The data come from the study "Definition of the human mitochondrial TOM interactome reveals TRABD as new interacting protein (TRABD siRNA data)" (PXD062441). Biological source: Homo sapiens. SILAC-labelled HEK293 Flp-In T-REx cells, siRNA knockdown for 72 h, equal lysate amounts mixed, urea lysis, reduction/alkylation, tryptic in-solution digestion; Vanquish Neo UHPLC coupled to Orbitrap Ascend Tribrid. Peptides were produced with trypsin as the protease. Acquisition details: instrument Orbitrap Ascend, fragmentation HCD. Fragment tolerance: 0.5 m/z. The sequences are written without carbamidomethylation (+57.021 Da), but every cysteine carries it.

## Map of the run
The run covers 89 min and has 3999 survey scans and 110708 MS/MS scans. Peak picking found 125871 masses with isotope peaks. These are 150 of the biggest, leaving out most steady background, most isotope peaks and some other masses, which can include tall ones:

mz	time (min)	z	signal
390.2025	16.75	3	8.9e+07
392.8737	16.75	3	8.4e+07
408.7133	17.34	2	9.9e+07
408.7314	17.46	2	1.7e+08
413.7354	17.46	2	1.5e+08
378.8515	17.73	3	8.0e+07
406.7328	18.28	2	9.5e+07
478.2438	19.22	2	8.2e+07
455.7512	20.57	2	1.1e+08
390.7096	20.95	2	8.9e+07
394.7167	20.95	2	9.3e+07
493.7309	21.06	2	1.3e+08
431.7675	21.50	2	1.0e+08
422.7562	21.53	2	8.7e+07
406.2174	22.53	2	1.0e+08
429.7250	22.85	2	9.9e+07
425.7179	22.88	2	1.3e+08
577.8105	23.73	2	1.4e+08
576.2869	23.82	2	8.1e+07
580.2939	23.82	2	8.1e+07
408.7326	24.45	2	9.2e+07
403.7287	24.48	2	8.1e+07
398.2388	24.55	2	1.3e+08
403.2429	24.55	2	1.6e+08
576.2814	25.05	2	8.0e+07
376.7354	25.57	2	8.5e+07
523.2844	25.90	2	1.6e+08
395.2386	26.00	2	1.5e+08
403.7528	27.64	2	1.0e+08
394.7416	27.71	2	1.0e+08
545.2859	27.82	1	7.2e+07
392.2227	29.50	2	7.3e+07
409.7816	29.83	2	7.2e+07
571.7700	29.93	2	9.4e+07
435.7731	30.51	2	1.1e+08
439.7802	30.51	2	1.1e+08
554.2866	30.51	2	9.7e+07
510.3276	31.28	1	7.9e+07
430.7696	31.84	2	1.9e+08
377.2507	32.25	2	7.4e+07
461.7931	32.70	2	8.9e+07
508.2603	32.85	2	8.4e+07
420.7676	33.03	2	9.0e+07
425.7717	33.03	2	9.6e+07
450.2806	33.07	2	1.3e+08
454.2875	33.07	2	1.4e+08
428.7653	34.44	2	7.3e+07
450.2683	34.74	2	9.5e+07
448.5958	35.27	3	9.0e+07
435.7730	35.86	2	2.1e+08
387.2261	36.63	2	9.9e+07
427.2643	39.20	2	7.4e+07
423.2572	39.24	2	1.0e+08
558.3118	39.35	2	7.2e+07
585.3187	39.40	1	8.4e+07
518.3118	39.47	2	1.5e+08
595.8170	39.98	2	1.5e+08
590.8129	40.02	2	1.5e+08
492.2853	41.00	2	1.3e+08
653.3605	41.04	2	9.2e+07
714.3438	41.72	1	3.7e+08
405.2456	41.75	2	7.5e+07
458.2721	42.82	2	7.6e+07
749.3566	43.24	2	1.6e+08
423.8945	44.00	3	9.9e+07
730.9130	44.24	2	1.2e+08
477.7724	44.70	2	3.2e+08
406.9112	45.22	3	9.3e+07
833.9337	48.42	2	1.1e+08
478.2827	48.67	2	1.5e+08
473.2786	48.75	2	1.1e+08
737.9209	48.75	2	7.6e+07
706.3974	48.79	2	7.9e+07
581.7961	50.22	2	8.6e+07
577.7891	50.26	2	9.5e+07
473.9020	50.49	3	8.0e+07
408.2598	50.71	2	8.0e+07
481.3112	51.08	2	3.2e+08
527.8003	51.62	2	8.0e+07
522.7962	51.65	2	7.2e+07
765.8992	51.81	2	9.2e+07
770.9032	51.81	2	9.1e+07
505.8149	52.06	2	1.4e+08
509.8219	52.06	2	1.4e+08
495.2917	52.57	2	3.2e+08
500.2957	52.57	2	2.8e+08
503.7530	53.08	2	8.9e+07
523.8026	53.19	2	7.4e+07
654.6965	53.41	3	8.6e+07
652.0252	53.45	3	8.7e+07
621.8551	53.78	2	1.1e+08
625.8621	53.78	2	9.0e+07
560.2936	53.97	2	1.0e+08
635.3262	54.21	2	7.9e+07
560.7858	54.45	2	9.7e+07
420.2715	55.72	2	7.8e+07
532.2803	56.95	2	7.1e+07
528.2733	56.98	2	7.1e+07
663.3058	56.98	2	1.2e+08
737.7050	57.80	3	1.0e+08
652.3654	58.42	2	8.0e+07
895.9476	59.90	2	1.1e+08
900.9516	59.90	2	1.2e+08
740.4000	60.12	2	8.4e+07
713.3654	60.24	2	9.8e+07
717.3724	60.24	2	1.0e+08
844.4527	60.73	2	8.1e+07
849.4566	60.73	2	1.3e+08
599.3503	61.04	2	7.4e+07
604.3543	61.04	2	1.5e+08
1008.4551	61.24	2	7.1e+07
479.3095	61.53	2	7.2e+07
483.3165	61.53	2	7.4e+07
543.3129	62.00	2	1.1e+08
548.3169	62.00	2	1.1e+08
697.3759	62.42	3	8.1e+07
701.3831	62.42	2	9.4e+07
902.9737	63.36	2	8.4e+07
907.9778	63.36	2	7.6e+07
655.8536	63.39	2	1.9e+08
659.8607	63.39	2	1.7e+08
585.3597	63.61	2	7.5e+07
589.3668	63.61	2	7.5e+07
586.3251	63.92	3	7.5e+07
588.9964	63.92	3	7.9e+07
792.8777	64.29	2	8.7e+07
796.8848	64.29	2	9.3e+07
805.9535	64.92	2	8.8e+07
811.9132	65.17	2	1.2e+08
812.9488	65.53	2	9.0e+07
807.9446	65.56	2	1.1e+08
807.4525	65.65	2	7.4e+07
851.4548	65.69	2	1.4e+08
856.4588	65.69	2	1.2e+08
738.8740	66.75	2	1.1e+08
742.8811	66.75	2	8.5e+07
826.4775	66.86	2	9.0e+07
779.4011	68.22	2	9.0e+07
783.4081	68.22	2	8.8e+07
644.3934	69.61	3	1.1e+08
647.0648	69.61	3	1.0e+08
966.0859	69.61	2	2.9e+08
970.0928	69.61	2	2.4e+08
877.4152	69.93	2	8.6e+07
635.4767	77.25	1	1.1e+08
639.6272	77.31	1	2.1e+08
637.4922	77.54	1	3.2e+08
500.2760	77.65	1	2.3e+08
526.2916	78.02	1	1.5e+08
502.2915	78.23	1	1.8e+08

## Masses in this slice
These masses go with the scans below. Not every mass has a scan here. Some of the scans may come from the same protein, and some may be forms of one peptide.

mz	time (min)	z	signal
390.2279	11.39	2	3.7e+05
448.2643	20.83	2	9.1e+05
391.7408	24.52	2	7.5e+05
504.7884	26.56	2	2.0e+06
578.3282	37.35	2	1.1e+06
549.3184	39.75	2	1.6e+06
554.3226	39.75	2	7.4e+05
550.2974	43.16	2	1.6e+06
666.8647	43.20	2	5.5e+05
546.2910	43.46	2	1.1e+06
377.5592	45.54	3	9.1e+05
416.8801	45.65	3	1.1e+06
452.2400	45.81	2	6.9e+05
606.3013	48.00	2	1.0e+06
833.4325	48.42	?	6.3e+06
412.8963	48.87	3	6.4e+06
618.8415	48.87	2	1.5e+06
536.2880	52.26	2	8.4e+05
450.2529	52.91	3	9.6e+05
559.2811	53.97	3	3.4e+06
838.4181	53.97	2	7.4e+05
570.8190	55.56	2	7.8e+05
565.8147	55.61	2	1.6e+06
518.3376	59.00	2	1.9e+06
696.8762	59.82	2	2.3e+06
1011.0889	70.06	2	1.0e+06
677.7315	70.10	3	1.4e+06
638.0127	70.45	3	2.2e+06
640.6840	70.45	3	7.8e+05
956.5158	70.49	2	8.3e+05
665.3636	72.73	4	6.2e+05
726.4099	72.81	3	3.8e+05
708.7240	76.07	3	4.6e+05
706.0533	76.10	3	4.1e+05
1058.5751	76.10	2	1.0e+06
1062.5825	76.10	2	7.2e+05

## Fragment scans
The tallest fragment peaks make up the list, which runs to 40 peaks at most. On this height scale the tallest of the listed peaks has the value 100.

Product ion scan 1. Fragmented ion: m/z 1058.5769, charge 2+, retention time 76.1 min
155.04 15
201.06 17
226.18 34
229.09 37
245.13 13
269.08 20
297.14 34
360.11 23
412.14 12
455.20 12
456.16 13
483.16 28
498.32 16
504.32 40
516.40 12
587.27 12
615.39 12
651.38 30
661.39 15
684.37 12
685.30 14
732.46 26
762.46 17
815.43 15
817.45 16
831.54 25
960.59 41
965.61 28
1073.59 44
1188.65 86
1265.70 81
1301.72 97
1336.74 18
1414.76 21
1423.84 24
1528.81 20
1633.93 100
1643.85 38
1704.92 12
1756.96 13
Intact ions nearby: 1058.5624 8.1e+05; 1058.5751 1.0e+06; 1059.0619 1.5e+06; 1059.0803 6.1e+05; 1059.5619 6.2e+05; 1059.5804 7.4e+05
Best candidate: GEPGAAPLSAPAFSLVFPFLK
Confidence: fairly confident
Source protein: Stalled ribosome sensor GCN1 (GCN1, Q92616)
Peak labels:
1633.93: y15
1265.70: y11
504.32: y4
651.38: y5
483.16: b6
965.61: y19++
732.46: y6-H2O
1423.84: y13
1336.74: y12
762.46: b9-H2O
817.45: y15++
455.20: a6
412.14: b5
1704.92: y16

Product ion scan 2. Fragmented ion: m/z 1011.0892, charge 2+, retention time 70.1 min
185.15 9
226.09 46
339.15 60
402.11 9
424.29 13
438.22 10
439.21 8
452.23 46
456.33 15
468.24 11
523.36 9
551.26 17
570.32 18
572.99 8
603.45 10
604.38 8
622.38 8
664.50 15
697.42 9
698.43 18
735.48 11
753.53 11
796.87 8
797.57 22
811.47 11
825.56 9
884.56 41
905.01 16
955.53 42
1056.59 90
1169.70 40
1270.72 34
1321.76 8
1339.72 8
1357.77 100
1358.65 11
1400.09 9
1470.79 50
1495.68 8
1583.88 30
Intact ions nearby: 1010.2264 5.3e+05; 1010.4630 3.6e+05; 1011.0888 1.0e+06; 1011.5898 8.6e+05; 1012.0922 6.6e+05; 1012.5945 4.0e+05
Best candidate: VLPQLISTITASVQNPALR
Confidence: confident
Source protein: Stalled ribosome sensor GCN1 (GCN1, Q92616)
Peak labels:
1357.77: y13
1056.59: y10
1470.79: y14
955.53: y9
884.56: y8
1169.70: y11
1270.72: y12
1583.88: y15
797.57: y7
698.43: y6
570.32: y5
551.26: b5
905.01: y17++
456.33: y4
664.50: b6
1358.65: y13 isotope
438.22: b4
523.36: a5
185.15: a2
1339.72: y13-H2O

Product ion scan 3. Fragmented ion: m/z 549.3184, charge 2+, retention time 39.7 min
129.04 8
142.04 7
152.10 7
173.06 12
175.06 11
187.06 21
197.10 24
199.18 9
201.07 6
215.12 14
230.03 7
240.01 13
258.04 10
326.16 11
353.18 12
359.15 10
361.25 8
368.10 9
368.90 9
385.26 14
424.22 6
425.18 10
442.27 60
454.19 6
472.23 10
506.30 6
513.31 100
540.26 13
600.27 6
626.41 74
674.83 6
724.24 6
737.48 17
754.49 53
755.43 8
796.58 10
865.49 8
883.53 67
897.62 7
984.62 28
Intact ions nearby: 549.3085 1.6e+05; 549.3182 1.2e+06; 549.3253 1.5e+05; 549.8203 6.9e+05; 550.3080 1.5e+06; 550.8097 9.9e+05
Best candidate: LTEQLAGPLR
Confidence: confident
Source protein: Exosome RNA helicase MTR4 (MTREX, P42285)
Peak labels:
513.31: y5
626.41: y6
883.53: y8
442.27: y4
754.49: y7
984.62: y9
197.10: b2-H2O
187.06: a2
737.48: y7-NH3
215.12: b2
385.26: y3
540.26: p-H2O++
175.06: y1
326.16: b3-H2O
425.18: y4-NH3
472.23: b4
755.43: y7 isotope
865.49: y8-H2O
424.22: y4-H2O
454.19: b4-H2O

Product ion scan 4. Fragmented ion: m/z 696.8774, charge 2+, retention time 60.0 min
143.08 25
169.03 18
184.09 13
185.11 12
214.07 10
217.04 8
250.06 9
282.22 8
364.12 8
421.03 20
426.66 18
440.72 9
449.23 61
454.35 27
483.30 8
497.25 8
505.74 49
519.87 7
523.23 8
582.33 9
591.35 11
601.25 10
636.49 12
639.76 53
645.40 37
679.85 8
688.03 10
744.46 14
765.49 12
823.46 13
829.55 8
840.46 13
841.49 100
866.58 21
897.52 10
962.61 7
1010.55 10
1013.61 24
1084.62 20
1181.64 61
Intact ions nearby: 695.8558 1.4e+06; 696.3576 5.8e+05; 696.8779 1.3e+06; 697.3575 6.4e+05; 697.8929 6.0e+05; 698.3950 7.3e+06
Best candidate: NPPAFTELQLPR(+10)
Confidence: confident
Source protein: 2',5'-phosphodiesterase 12 (PDE12, Q6L8Q7)
Peak labels:
1181.64: y10
639.76: y11++
1013.61: y8
866.58: y7
1084.62: y9
184.09: a2
636.49: y5
185.11: y1
765.49: y6
591.35: y10++
688.03: p-H2O++
582.33: y10-H2O++
523.23: y4
282.22: y2

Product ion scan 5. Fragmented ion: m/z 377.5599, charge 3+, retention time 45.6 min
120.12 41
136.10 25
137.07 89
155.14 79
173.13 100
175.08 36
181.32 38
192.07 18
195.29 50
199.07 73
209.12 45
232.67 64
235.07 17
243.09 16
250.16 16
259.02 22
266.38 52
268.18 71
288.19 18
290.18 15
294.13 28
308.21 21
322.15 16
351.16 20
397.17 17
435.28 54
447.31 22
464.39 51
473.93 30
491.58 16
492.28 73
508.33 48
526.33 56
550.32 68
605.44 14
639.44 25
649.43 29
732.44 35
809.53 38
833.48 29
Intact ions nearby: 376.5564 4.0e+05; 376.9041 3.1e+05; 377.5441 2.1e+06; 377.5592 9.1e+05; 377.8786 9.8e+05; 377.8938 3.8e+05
Best candidate: LAHGLLEELK(+8)
Confidence: confident
Source protein: Stalled ribosome sensor GCN1 (GCN1, Q92616)
Peak labels:
137.07: y1-H2O
155.14: y1
492.28: b5
268.18: y2
526.33: y4
809.53: y7
473.93: y8++
294.13: a3 or b6-H2O++
639.44: y5
397.17: y3
322.15: b3
250.16: y2-H2O
605.44: b6

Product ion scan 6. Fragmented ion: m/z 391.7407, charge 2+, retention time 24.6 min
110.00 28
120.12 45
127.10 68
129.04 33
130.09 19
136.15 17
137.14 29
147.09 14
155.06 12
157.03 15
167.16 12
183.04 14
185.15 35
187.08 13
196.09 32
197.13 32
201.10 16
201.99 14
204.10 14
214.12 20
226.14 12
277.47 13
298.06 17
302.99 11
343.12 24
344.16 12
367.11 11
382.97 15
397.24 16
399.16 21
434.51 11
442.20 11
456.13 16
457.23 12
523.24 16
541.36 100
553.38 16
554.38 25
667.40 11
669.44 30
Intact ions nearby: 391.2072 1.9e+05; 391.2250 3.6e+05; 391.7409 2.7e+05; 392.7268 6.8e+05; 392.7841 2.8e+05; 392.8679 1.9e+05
Best candidate: QIGSVIR(+10)
Confidence: confident
Source protein: Stalled ribosome sensor GCN1 (GCN1, Q92616)
Peak labels:
541.36: y5
185.15: y1
214.12: a2
298.06: y2
397.24: y3
382.97: p-H2O++
167.16: y1-H2O

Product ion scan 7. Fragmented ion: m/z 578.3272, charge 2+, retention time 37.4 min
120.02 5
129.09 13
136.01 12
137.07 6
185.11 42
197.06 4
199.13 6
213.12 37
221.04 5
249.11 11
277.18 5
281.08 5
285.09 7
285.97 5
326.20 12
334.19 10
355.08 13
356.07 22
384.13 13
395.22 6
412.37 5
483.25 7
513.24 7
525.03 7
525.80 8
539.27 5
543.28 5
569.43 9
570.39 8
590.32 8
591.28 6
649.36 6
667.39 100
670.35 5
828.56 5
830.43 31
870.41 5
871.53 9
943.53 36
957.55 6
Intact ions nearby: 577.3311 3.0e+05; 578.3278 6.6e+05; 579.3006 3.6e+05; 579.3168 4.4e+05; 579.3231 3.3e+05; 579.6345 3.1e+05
Best candidate: LVLYPSAQEK(+8)
Confidence: confident
Source protein: 2',5'-phosphodiesterase 12 (PDE12, Q6L8Q7)
Peak labels:
667.39: y6
185.11: a2
213.12: b2
943.53: y8
830.43: y7
136.01: immonium Y
326.20: b3
334.19: y6++
569.43: p-H2O++
483.25: y4
649.36: y6-H2O
395.22: y3-NH3
412.37: y3

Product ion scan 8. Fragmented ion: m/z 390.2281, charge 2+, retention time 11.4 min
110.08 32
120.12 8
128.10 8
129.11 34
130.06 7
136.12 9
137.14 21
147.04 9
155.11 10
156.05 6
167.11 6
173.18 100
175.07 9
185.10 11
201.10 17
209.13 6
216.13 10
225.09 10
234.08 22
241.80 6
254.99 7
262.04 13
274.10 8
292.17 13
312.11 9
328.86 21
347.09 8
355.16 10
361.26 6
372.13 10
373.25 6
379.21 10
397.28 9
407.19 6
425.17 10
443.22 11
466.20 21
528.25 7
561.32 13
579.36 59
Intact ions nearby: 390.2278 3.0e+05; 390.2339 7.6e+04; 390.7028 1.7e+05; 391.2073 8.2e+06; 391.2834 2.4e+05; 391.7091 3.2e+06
Best candidate: TVLSSHK(+8)
Confidence: confident
Source protein: Stalled ribosome sensor GCN1 (GCN1, Q92616)
Peak labels:
173.18: a2
579.36: y5
110.08: immonium H
137.14: y1-H2O
466.20: y4
201.10: b2
292.17: y2
561.32: y5-H2O
155.11: y1
379.21: y3
274.10: y2-H2O
361.26: y3-H2O

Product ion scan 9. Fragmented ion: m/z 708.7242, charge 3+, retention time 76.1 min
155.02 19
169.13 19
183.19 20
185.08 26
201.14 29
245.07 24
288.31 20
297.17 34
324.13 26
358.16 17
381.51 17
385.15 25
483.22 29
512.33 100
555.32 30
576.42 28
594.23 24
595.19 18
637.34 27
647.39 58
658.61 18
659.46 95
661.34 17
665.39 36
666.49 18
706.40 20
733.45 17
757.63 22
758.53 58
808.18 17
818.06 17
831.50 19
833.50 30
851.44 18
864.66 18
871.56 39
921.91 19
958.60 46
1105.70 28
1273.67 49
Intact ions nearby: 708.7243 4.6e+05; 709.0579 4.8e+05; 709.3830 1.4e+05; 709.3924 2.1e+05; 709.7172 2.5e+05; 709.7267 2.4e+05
Relative to scan 1, the neutral mass is about 8.01 Da heavier. The peaks in common include that scan's b6. Moved by the same mass: scan 1's y4 to 512.33, y5 to 659.46, y11 to 1273.67.
Best candidate: GEPGAAPLSAPAFSLVFPFLK(+8)
Confidence: fairly confident
Source protein: Stalled ribosome sensor GCN1 (GCN1, Q92616)
Peak labels:
512.33: y4
659.46: y5
758.53: y6
1273.67: y11
958.60: y8
871.56: y7
665.39: a8
483.22: b6
1105.70: y9
637.34: y11++
324.13: b4-NH3
169.13: b2-H2O
155.02: y1
851.44: b10
733.45: b16++

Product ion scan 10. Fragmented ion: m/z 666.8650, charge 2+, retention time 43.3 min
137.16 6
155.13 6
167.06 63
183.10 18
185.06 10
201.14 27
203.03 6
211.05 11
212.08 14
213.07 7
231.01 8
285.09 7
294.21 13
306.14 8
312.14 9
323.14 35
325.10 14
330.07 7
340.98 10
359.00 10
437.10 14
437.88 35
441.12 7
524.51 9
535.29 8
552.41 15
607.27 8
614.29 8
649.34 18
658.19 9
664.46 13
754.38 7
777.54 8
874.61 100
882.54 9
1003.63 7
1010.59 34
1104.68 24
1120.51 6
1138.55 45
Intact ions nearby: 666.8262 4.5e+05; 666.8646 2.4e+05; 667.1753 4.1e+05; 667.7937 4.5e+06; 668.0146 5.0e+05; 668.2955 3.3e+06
Best candidate: EVTEPLNLNPAK(+8)
Confidence: confident
Source protein: N-acylneuraminate cytidylyltransferase (CMAS, Q8NFW8)
Peak labels:
874.61: y8
437.88: y8++
323.14: y3
1010.59: b9
201.14: a2
1104.68: y10
664.46: y6
211.05: b2-H2O
658.19: p-H2O++
312.14: b3-H2O
777.54: y7
306.14: y3-NH3
1003.63: y9
441.12: b4-H2O
137.16: y1-H2O
155.13: y1

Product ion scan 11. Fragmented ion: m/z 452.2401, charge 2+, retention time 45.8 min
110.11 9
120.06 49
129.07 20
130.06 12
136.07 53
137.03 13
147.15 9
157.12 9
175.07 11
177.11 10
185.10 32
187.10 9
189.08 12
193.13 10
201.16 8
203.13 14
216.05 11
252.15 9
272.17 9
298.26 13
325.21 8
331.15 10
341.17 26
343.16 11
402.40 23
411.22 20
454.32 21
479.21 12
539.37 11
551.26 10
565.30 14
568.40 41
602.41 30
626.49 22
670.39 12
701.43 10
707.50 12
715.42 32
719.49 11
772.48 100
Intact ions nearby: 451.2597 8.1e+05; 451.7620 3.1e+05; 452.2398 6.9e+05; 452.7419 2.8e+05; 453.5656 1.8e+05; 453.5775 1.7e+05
Best candidate: MGFNIGVR(+10)
Confidence: confident
Source protein: Trafficking protein particle complex subunit 3 (TRAPPC3, O43617)
Peak labels:
772.48: y7
120.06: immonium F
568.40: y5
185.10: y1
715.42: y6
341.17: y3
454.32: y4
189.08: b2
719.49: b7
701.43: b7-H2O

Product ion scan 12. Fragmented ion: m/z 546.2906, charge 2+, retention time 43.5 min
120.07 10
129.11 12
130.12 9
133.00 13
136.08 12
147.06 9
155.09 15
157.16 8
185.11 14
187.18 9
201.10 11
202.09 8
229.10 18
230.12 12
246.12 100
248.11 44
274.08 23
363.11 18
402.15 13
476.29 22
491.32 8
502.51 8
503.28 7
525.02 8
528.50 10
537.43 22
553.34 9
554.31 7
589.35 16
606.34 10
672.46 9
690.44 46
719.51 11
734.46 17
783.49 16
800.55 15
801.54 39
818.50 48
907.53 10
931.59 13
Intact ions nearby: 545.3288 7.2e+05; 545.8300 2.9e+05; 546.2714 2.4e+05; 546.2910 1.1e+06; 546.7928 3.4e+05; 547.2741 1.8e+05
Best candidate: CLQTLLDTK
Confidence: confident
Source protein: Stalled ribosome sensor GCN1 (GCN1, Q92616)
Peak labels:
246.12: a2
818.50: y7
690.44: y6
248.11: y2
274.08: b2
476.29: y4
537.43: p-H2O++
363.11: y3
589.35: y5
133.00: a1
931.59: y8
402.15: b3
129.11: y1-H2O
147.06: y1

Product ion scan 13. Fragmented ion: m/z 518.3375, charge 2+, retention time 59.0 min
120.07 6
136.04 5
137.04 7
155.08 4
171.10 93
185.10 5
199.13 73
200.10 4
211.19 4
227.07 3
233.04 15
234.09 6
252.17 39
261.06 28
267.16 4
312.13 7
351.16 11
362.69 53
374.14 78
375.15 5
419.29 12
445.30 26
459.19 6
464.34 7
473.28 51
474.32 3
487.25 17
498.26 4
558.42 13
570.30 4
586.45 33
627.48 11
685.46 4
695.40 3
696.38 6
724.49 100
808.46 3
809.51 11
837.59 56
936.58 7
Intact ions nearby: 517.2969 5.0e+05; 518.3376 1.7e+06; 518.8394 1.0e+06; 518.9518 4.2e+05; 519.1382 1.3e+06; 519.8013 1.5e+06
Best candidate: VVLPYLVPK(+8)
Confidence: confident
Source protein: Stalled ribosome sensor GCN1 (GCN1, Q92616)
Peak labels:
724.49: y6
171.10: a2
199.13: b2
837.59: y7
362.69: y6++
252.17: y2
233.04: y4++
419.29: y7++
627.48: y5
351.16: y3
464.34: y4
312.13: b3
936.58: y8
137.04: y1-H2O
136.04: immonium Y
155.08: y1
685.46: b6

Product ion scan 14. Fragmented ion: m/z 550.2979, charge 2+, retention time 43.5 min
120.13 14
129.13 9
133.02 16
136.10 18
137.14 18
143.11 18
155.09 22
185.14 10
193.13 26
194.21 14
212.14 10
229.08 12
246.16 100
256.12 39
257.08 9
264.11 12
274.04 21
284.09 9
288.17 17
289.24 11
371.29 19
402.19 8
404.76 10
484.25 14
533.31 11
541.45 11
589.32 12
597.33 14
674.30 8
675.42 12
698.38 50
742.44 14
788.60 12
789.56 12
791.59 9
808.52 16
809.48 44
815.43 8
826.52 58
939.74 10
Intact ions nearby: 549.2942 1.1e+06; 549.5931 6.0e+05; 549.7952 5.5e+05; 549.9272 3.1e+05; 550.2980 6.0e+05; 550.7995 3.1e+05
Relative to scan 12, this peptide measures about 8.01 Da heavier. Shared peaks include that scan's b2 and b3. Shifted by that mass: that scan's y1 to 155.09, y2 to 256.12, y3 to 371.29, y4 to 484.25, y5 to 597.33.
Best candidate: CLQTLLDTK(+8)
Confidence: confident
Source protein: Stalled ribosome sensor GCN1 (GCN1, Q92616)
Peak labels:
246.16: a2
826.52: y7
698.38: y6
256.12: y2
155.09: y1
274.04: b2
371.29: y3
133.02: a1
597.33: y5
484.25: y4
541.45: p-H2O++
402.19: b3

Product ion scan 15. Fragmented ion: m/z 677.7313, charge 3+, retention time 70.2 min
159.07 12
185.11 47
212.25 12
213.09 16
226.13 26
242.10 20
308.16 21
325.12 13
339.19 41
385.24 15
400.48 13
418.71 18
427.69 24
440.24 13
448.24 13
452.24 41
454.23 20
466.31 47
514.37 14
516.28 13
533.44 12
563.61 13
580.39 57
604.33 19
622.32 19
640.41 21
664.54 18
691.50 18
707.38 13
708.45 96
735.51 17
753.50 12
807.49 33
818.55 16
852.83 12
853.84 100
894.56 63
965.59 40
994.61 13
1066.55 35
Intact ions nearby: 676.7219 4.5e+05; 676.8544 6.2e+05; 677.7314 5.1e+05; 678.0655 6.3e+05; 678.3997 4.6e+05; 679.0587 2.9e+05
Against scan 2, this peptide measures about 10.01 Da heavier. Shared peaks include scan 2's b6. Moved by the same mass: that scan's y4 to 466.31, y5 to 580.39, y6 to 708.45, y7 to 807.49, y8 to 894.56.
Best candidate: VLPQLISTITASVQNPALR(+10)
Confidence: confident
Source protein: Stalled ribosome sensor GCN1 (GCN1, Q92616)
Peak labels:
708.45: y6
894.56: y8
580.39: y5
185.11: y1
466.31: y4
965.59: y9 or b9
1066.55: y10
807.49: y7
664.54: b6
213.09: b2
448.24: y4-H2O or y8++

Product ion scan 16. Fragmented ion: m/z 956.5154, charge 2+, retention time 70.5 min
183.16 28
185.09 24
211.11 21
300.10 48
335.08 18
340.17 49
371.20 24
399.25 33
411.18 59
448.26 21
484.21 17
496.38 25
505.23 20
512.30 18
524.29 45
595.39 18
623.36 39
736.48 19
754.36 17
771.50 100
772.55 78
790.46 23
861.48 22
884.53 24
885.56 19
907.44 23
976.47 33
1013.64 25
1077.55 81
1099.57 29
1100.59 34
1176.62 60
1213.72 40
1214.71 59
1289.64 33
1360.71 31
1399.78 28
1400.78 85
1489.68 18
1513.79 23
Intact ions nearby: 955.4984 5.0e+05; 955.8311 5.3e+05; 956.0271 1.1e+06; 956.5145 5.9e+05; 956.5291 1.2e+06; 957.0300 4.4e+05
Best candidate: VLPLEALVTDAGEVTEAGK
Confidence: confident
Source protein: Stalled ribosome sensor GCN1 (GCN1, Q92616)
Peak labels:
1077.55: y11
1176.62: y12
623.36: b6
976.47: y10
1289.64: y13
1360.71: y14
185.09: a2
907.44: y18++
790.46: y8
861.48: y9
505.23: y5
736.48: b7
1489.68: y15
595.39: a6

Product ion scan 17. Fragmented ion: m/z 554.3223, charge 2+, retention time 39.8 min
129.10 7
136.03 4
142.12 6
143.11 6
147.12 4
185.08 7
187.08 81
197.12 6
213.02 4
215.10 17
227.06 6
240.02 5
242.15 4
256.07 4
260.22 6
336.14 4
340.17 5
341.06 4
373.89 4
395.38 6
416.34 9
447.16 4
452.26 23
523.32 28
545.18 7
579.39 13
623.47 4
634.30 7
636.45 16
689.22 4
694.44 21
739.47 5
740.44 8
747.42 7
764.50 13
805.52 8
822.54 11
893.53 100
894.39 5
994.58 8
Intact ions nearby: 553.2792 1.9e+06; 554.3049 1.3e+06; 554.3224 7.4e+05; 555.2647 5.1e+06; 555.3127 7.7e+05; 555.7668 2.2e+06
Against scan 3, this peptide measures about 10.01 Da heavier. The peaks in common include that scan's b2. Shifted by that mass: that scan's y1 to 185.08, y3 to 395.38, y4 to 452.26, y5 to 523.32, y6 to 636.45.
Best candidate: LTEQLAGPLR(+10)
Confidence: confident
Source protein: Exosome RNA helicase MTR4 (MTREX, P42285)
Peak labels:
893.53: y8
187.08: a2
523.32: y5
452.26: y4
215.10: b2
636.45: y6
764.50: y7
994.58: y9
185.08: y1
747.42: y7-NH3
395.38: y3
197.12: b2-H2O
894.39: y8 isotope

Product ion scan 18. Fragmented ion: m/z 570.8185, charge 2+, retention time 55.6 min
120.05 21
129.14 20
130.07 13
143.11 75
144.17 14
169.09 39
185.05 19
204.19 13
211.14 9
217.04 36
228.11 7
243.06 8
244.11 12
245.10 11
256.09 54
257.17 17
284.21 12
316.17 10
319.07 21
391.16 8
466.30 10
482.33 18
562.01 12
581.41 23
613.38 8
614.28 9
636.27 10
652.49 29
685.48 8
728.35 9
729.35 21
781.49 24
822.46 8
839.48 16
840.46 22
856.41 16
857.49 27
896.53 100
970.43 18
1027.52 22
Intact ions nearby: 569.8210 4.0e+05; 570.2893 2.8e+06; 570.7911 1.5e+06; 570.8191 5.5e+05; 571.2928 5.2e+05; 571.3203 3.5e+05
Best candidate: LMDEAVLALR(+10)
Confidence: confident
Source protein: Stalled ribosome sensor GCN1 (GCN1, Q92616)
Peak labels:
896.53: y8
217.04: a2
652.49: y6
781.49: y7
581.41: y5
1027.52: y9
185.05: y1
482.33: y4
562.01: p-H2O++
245.10: b2
391.16: y7++
228.11: b2-NH3

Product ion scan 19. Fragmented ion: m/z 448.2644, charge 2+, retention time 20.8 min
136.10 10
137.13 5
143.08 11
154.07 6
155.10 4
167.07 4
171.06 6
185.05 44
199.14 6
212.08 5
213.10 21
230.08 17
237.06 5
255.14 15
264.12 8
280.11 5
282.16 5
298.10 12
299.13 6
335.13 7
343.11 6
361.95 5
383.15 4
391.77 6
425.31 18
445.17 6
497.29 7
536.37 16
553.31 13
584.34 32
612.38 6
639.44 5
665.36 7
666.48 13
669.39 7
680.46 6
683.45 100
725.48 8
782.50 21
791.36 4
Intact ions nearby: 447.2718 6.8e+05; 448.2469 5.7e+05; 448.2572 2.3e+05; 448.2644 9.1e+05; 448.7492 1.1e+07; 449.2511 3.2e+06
Best candidate: IVVSNTPR(+10)
Confidence: confident
Source protein: Stalled ribosome sensor GCN1 (GCN1, Q92616)
Peak labels:
683.45: y6
185.05: y1
584.34: y5
782.50: y7
213.10: b2
264.12: y2-H2O
497.29: y4
665.36: y6-H2O
391.77: y7++
282.16: y2
167.07: y1-H2O

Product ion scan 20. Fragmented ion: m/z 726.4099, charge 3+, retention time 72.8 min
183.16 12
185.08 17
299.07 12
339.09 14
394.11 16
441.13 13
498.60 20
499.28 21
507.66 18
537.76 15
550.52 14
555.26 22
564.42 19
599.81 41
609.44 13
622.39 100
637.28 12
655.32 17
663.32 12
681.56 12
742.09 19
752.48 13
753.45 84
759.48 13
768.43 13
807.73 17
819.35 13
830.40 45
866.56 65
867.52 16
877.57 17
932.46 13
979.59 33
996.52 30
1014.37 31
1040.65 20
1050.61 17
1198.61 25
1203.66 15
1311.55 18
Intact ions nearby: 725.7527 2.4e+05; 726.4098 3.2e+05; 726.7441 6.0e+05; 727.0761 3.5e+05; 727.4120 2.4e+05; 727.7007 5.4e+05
Best candidate: FVHFIDAPSLALIMPIVQR(+10)
Confidence: confident
Source protein: Stalled ribosome sensor GCN1 (GCN1, Q92616)
Peak labels:
622.39: y5
753.45: y6
866.56: y7
830.40: b7
599.81: b11++
979.59: y8
1014.37: b9
996.52: b9-H2O
1198.61: b11
555.26: b10-H2O++
564.42: b10++
1311.55: b12
507.66: b9++
1050.61: y9
185.08: y1
867.52: y7 isotope
759.48: b6

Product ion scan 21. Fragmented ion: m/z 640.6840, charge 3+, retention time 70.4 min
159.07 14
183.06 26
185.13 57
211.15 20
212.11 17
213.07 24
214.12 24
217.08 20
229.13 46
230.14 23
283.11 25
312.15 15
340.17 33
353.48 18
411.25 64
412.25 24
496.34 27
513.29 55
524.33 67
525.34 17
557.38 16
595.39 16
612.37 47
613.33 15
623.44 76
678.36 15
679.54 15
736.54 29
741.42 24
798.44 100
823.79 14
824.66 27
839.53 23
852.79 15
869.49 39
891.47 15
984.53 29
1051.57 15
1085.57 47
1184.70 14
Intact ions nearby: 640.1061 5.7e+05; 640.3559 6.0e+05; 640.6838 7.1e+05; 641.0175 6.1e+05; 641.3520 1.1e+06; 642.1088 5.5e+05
Compared with scan 16, the neutral mass is about 8.01 Da heavier. The peaks in common include scan 16's b6 and b7. Shifted by that mass: scan 16's y5 to 513.29, y8 to 798.44, y9 to 869.49, y10 to 984.53, y11 to 1085.57.
Best candidate: VLPLEALVTDAGEVTEAGK(+8)
Confidence: confident
Source protein: Stalled ribosome sensor GCN1 (GCN1, Q92616)
Peak labels:
798.44: y8
623.44: b6
524.33: a5
185.13: a2
513.29: y5
1085.57: y11
612.37: y6
869.49: y9
736.54: b7
984.53: y10
496.34: y5-NH3
283.11: y3
213.07: b2
741.42: y7
412.25: y4
595.39: y6-NH3 or a6
1051.57: b10
613.33: y6 isotope
1184.70: y12

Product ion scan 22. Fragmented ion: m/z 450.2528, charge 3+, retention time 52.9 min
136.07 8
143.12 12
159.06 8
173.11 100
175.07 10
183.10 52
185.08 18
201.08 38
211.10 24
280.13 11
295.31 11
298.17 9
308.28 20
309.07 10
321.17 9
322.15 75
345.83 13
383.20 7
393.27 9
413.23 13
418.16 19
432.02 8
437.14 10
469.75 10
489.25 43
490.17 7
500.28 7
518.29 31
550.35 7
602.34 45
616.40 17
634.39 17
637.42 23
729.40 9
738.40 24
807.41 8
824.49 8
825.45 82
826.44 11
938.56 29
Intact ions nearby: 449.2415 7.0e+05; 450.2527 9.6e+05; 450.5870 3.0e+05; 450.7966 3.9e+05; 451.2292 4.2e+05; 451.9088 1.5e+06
Best candidate: SLLPLSTSLDHR(+10)
Confidence: confident
Source protein: Gem-associated protein 5 (GEMIN5, Q8TEQ6)
Peak labels:
173.11: a2
825.45: y7
322.15: y2
183.10: b2-H2O
201.08: b2
518.29: y9++
938.56: y8
738.40: y6
637.42: y5
185.08: y1
345.83: y9+++
413.23: y7++
826.44: y7 isotope
437.14: y3
469.75: y8++
393.27: b4-H2O
807.41: y7-H2O
550.35: y4

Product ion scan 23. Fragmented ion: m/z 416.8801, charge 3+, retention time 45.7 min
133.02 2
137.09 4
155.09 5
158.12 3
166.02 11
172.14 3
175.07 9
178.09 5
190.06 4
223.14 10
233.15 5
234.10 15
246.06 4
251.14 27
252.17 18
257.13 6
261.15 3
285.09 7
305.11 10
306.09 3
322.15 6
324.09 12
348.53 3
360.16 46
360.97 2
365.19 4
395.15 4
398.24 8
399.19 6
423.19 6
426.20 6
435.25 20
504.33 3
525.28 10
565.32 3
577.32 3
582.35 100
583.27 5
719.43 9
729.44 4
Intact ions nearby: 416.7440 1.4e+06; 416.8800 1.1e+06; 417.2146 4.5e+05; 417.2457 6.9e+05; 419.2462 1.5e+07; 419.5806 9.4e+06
Best candidate: GEHVPGFCLPK(+8)
Confidence: confident
Source protein: Stalled ribosome sensor GCN1 (GCN1, Q92616)
Peak labels:
252.17: y2
234.10: y2-H2O
324.09: b3
525.28: y4
423.19: b4
155.09: y1
137.09: y1-H2O
395.15: a4
729.44: y6
577.32: b6

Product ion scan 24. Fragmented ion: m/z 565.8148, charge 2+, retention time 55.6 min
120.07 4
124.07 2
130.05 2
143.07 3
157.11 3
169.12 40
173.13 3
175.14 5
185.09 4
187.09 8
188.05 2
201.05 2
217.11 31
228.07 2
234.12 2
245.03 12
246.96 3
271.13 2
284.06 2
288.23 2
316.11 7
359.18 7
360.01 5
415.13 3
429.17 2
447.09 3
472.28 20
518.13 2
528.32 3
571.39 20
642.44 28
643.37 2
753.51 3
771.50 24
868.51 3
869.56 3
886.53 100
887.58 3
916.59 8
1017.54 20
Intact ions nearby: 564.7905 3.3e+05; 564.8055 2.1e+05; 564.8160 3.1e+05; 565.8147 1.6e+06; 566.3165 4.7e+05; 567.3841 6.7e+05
Against scan 18, this peptide measures about 10.01 Da lighter. The peaks in common include scan 18's b2. Shifted by that mass: scan 18's y1 to 175.14, y4 to 472.28, y5 to 571.39, y6 to 642.44, y7 to 771.50.
Best candidate: LMDEAVLALR
Confidence: confident
Source protein: Stalled ribosome sensor GCN1 (GCN1, Q92616)
Peak labels:
886.53: y8
217.11: a2
642.44: y6
771.50: y7
1017.54: y9
571.39: y5
472.28: y4
245.03: b2
359.18: y3
175.14: y1
887.58: y8 isotope
869.56: y8-NH3
157.11: y1-H2O
868.51: y8-H2O
753.51: y7-H2O
271.13: y2-NH3
288.23: y2
643.37: y6 isotope
228.07: b2-NH3

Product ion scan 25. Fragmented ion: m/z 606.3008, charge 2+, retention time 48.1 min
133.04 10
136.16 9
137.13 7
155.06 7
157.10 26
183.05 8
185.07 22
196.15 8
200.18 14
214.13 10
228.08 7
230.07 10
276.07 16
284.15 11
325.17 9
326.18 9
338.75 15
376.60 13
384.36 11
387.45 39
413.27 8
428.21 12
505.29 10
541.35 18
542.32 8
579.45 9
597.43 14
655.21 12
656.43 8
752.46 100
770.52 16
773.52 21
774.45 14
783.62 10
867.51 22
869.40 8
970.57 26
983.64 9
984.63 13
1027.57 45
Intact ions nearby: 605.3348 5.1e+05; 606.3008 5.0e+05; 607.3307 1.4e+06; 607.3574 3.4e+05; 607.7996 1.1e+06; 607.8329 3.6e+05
Best candidate: ALCDPLEEVR(+10)
Confidence: confident
Source protein: Stalled ribosome sensor GCN1 (GCN1, Q92616)
Peak labels:
752.46: y6
1027.57: y8
157.10: a2
185.07: y1 or b2
867.51: y7
597.43: p-H2O++
655.21: y5
284.15: y2
413.27: y3

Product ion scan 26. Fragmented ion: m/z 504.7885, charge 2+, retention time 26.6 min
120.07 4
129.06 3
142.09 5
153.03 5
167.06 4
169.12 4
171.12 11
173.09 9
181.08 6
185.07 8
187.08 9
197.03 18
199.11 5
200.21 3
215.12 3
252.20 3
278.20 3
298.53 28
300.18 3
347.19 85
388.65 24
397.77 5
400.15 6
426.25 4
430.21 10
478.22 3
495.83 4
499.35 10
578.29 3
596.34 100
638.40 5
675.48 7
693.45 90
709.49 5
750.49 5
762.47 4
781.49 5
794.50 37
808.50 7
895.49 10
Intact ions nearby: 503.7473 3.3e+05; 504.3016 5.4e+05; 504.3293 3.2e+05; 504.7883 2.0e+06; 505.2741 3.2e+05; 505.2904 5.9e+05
Best candidate: LTTPPVNTR(+10)
Confidence: confident
Source protein: Stalled ribosome sensor GCN1 (GCN1, Q92616)
Peak labels:
596.34: y5
693.45: y6
347.19: y6++
794.50: y7
298.53: y5++
388.65: y7-H2O++
197.03: b2-H2O
499.35: y4
895.49: y8
187.08: a2
185.07: y1
675.48: y6-H2O
400.15: y3
397.77: y7++
495.83: p-H2O++
167.06: y1-H2O
578.29: y5-H2O
215.12: b2

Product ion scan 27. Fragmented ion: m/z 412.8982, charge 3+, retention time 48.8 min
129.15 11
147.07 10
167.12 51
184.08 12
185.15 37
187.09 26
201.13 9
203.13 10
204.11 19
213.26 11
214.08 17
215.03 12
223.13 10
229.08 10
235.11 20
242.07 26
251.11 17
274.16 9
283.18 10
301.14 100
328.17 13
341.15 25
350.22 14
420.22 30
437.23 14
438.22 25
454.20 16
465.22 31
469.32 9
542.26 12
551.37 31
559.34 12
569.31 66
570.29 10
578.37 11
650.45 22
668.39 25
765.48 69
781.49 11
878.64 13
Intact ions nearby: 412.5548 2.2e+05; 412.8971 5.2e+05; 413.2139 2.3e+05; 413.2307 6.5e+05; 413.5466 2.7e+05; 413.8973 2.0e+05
Best candidate: QMVIDVLHPGK
Confidence: fairly confident
Source protein: Small ribosomal subunit protein eS24 (RPS24, P62847)
Peak labels:
301.14: y3
765.48: y7
569.31: b5-H2O
551.37: y5
420.22: y4-H2O
187.09: y2-NH3
242.07: b2-H2O
341.15: b3-H2O
438.22: y4
668.39: b6-H2O
650.45: y6
204.11: y2
454.20: b4-H2O
878.64: y8
781.49: b7-H2O
129.15: y1-H2O
147.07: y1
570.29: b5-H2O isotope
283.18: y3-H2O

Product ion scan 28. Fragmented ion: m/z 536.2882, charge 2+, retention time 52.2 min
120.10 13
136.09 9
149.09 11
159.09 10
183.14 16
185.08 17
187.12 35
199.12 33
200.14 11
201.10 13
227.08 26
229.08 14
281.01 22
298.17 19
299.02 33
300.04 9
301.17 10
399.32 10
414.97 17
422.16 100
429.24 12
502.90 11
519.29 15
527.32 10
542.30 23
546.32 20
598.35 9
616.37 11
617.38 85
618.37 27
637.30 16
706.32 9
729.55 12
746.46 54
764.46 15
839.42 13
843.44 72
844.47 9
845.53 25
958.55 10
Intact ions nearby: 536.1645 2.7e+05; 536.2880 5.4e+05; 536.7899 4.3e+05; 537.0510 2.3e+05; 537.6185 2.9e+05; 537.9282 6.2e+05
Best candidate: IDPEAFITR(+10)
Confidence: confident
Source protein: Stalled ribosome sensor GCN1 (GCN1, Q92616)
Peak labels:
422.16: y7++
617.38: y5
843.44: y7
746.46: y6
618.37: y5 isotope
546.32: y4
298.17: a3
185.08: y1
229.08: b2
120.10: immonium F
201.10: a2
958.55: y8
527.32: p-H2O++
399.32: y3
844.47: y7 isotope

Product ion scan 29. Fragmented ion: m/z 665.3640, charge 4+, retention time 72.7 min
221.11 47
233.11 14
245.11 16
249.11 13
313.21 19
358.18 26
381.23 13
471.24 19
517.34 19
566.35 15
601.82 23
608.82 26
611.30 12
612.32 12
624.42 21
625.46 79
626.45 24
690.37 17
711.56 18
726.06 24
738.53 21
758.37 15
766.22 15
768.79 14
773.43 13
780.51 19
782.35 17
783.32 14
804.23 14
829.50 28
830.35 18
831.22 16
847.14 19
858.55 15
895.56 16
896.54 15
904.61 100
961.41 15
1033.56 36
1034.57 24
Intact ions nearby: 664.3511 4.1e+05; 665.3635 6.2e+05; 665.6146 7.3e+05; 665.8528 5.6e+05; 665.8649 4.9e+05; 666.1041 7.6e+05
Best candidate: TFEQLHSTIGHQALEDILPFLLK(+8)
Confidence: confident
Source protein: Stalled ribosome sensor GCN1 (GCN1, Q92616)
Peak labels:
904.61: b16++
625.46: y5
221.11: a2
726.06: b13++
738.53: y6
847.14: b15++
313.21: y5++
782.35: b14++
690.37: b12++
895.56: b16-H2O++
961.41: b17++
804.23: y21+++
249.11: b2
773.43: y13++ or b14-H2O++
381.23: y3

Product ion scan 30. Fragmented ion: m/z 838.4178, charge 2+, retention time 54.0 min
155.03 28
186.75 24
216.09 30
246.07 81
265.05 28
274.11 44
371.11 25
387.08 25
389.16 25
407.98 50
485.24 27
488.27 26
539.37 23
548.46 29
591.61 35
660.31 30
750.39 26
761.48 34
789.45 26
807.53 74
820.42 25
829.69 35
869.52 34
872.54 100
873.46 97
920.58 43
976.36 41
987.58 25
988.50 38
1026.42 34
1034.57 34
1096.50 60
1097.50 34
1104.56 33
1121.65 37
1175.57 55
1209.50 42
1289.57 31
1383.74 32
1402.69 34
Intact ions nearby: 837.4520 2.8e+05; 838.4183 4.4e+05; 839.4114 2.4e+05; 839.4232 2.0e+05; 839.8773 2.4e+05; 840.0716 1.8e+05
Best candidate: YEDFSNLGTTHLLR(+10)
Confidence: confident
Source protein: Cytochrome b-c1 complex subunit 2, mitochondrial (UQCRC2, P22695)
Peak labels:
807.53: y7
920.58: y8
1121.65: y10
829.69: p-H2O++
1034.57: y9
869.52: b7
1383.74: y12
548.46: y4
265.05: a2
789.45: y7-H2O
750.39: y6

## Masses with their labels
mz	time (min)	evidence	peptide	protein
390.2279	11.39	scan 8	TVLSSHK(+8)	GCN1
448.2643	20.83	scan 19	IVVSNTPR(+10)	GCN1
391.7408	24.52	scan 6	QIGSVIR(+10)	GCN1
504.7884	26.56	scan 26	LTTPPVNTR(+10)	GCN1
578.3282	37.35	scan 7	LVLYPSAQEK(+8)	PDE12
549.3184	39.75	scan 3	LTEQLAGPLR	MTREX
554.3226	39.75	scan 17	LTEQLAGPLR(+10)	MTREX
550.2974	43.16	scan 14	CLQTLLDTK(+8)	GCN1
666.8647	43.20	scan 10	EVTEPLNLNPAK(+8)	CMAS
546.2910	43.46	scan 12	CLQTLLDTK	GCN1
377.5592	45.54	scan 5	LAHGLLEELK(+8)	GCN1
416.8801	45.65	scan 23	GEHVPGFCLPK(+8)	GCN1
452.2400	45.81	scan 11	MGFNIGVR(+10)	TRAPPC3
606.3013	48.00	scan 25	ALCDPLEEVR(+10)	GCN1
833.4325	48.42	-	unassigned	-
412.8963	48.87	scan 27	QMVIDVLHPGK	RPS24
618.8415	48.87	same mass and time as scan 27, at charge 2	QMVIDVLHPGK	RPS24
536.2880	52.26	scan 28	IDPEAFITR(+10)	GCN1
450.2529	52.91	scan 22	SLLPLSTSLDHR(+10)	GEMIN5
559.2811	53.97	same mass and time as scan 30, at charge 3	YEDFSNLGTTHLLR(+10)	UQCRC2
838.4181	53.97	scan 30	YEDFSNLGTTHLLR(+10)	UQCRC2
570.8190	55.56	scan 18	LMDEAVLALR(+10)	GCN1
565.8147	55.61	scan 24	LMDEAVLALR	GCN1
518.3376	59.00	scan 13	VVLPYLVPK(+8)	GCN1
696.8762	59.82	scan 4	NPPAFTELQLPR(+10)	PDE12
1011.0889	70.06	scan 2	VLPQLISTITASVQNPALR	GCN1
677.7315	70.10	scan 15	VLPQLISTITASVQNPALR(+10)	GCN1
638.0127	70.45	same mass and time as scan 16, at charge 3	VLPLEALVTDAGEVTEAGK	GCN1
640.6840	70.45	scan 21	VLPLEALVTDAGEVTEAGK(+8)	GCN1
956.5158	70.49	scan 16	VLPLEALVTDAGEVTEAGK	GCN1
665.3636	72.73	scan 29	TFEQLHSTIGHQALEDILPFLLK(+8)	GCN1
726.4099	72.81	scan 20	FVHFIDAPSLALIMPIVQR(+10)	GCN1
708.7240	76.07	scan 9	GEPGAAPLSAPAFSLVFPFLK(+8)	GCN1
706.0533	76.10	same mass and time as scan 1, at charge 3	GEPGAAPLSAPAFSLVFPFLK	GCN1
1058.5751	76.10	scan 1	GEPGAAPLSAPAFSLVFPFLK	GCN1
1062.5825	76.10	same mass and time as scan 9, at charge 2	GEPGAAPLSAPAFSLVFPFLK(+8)	GCN1

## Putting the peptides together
- Scans 1, 2, 5, 6, 8, 9, 12, 13, 14, 15, 16, 18, 19, 20, 21, 23, 24, 25, 26, 28 and 29: 16 peptides of Stalled ribosome sensor GCN1 (GCN1, Q92616). These scans cover residues 314-323, 600-635, 696-704, 738-756, 966-986, 1564-1570, 1595-1622, 1910-1917, 2013-2022, 2028-2050, 2075-2092 and 2248-2258 of its 2671 residues.
- Scans 4 and 7: 2 peptides of 2',5'-phosphodiesterase 12 (PDE12, Q6L8Q7). These scans cover residues 160-171 and 418-427 of its 609 residues.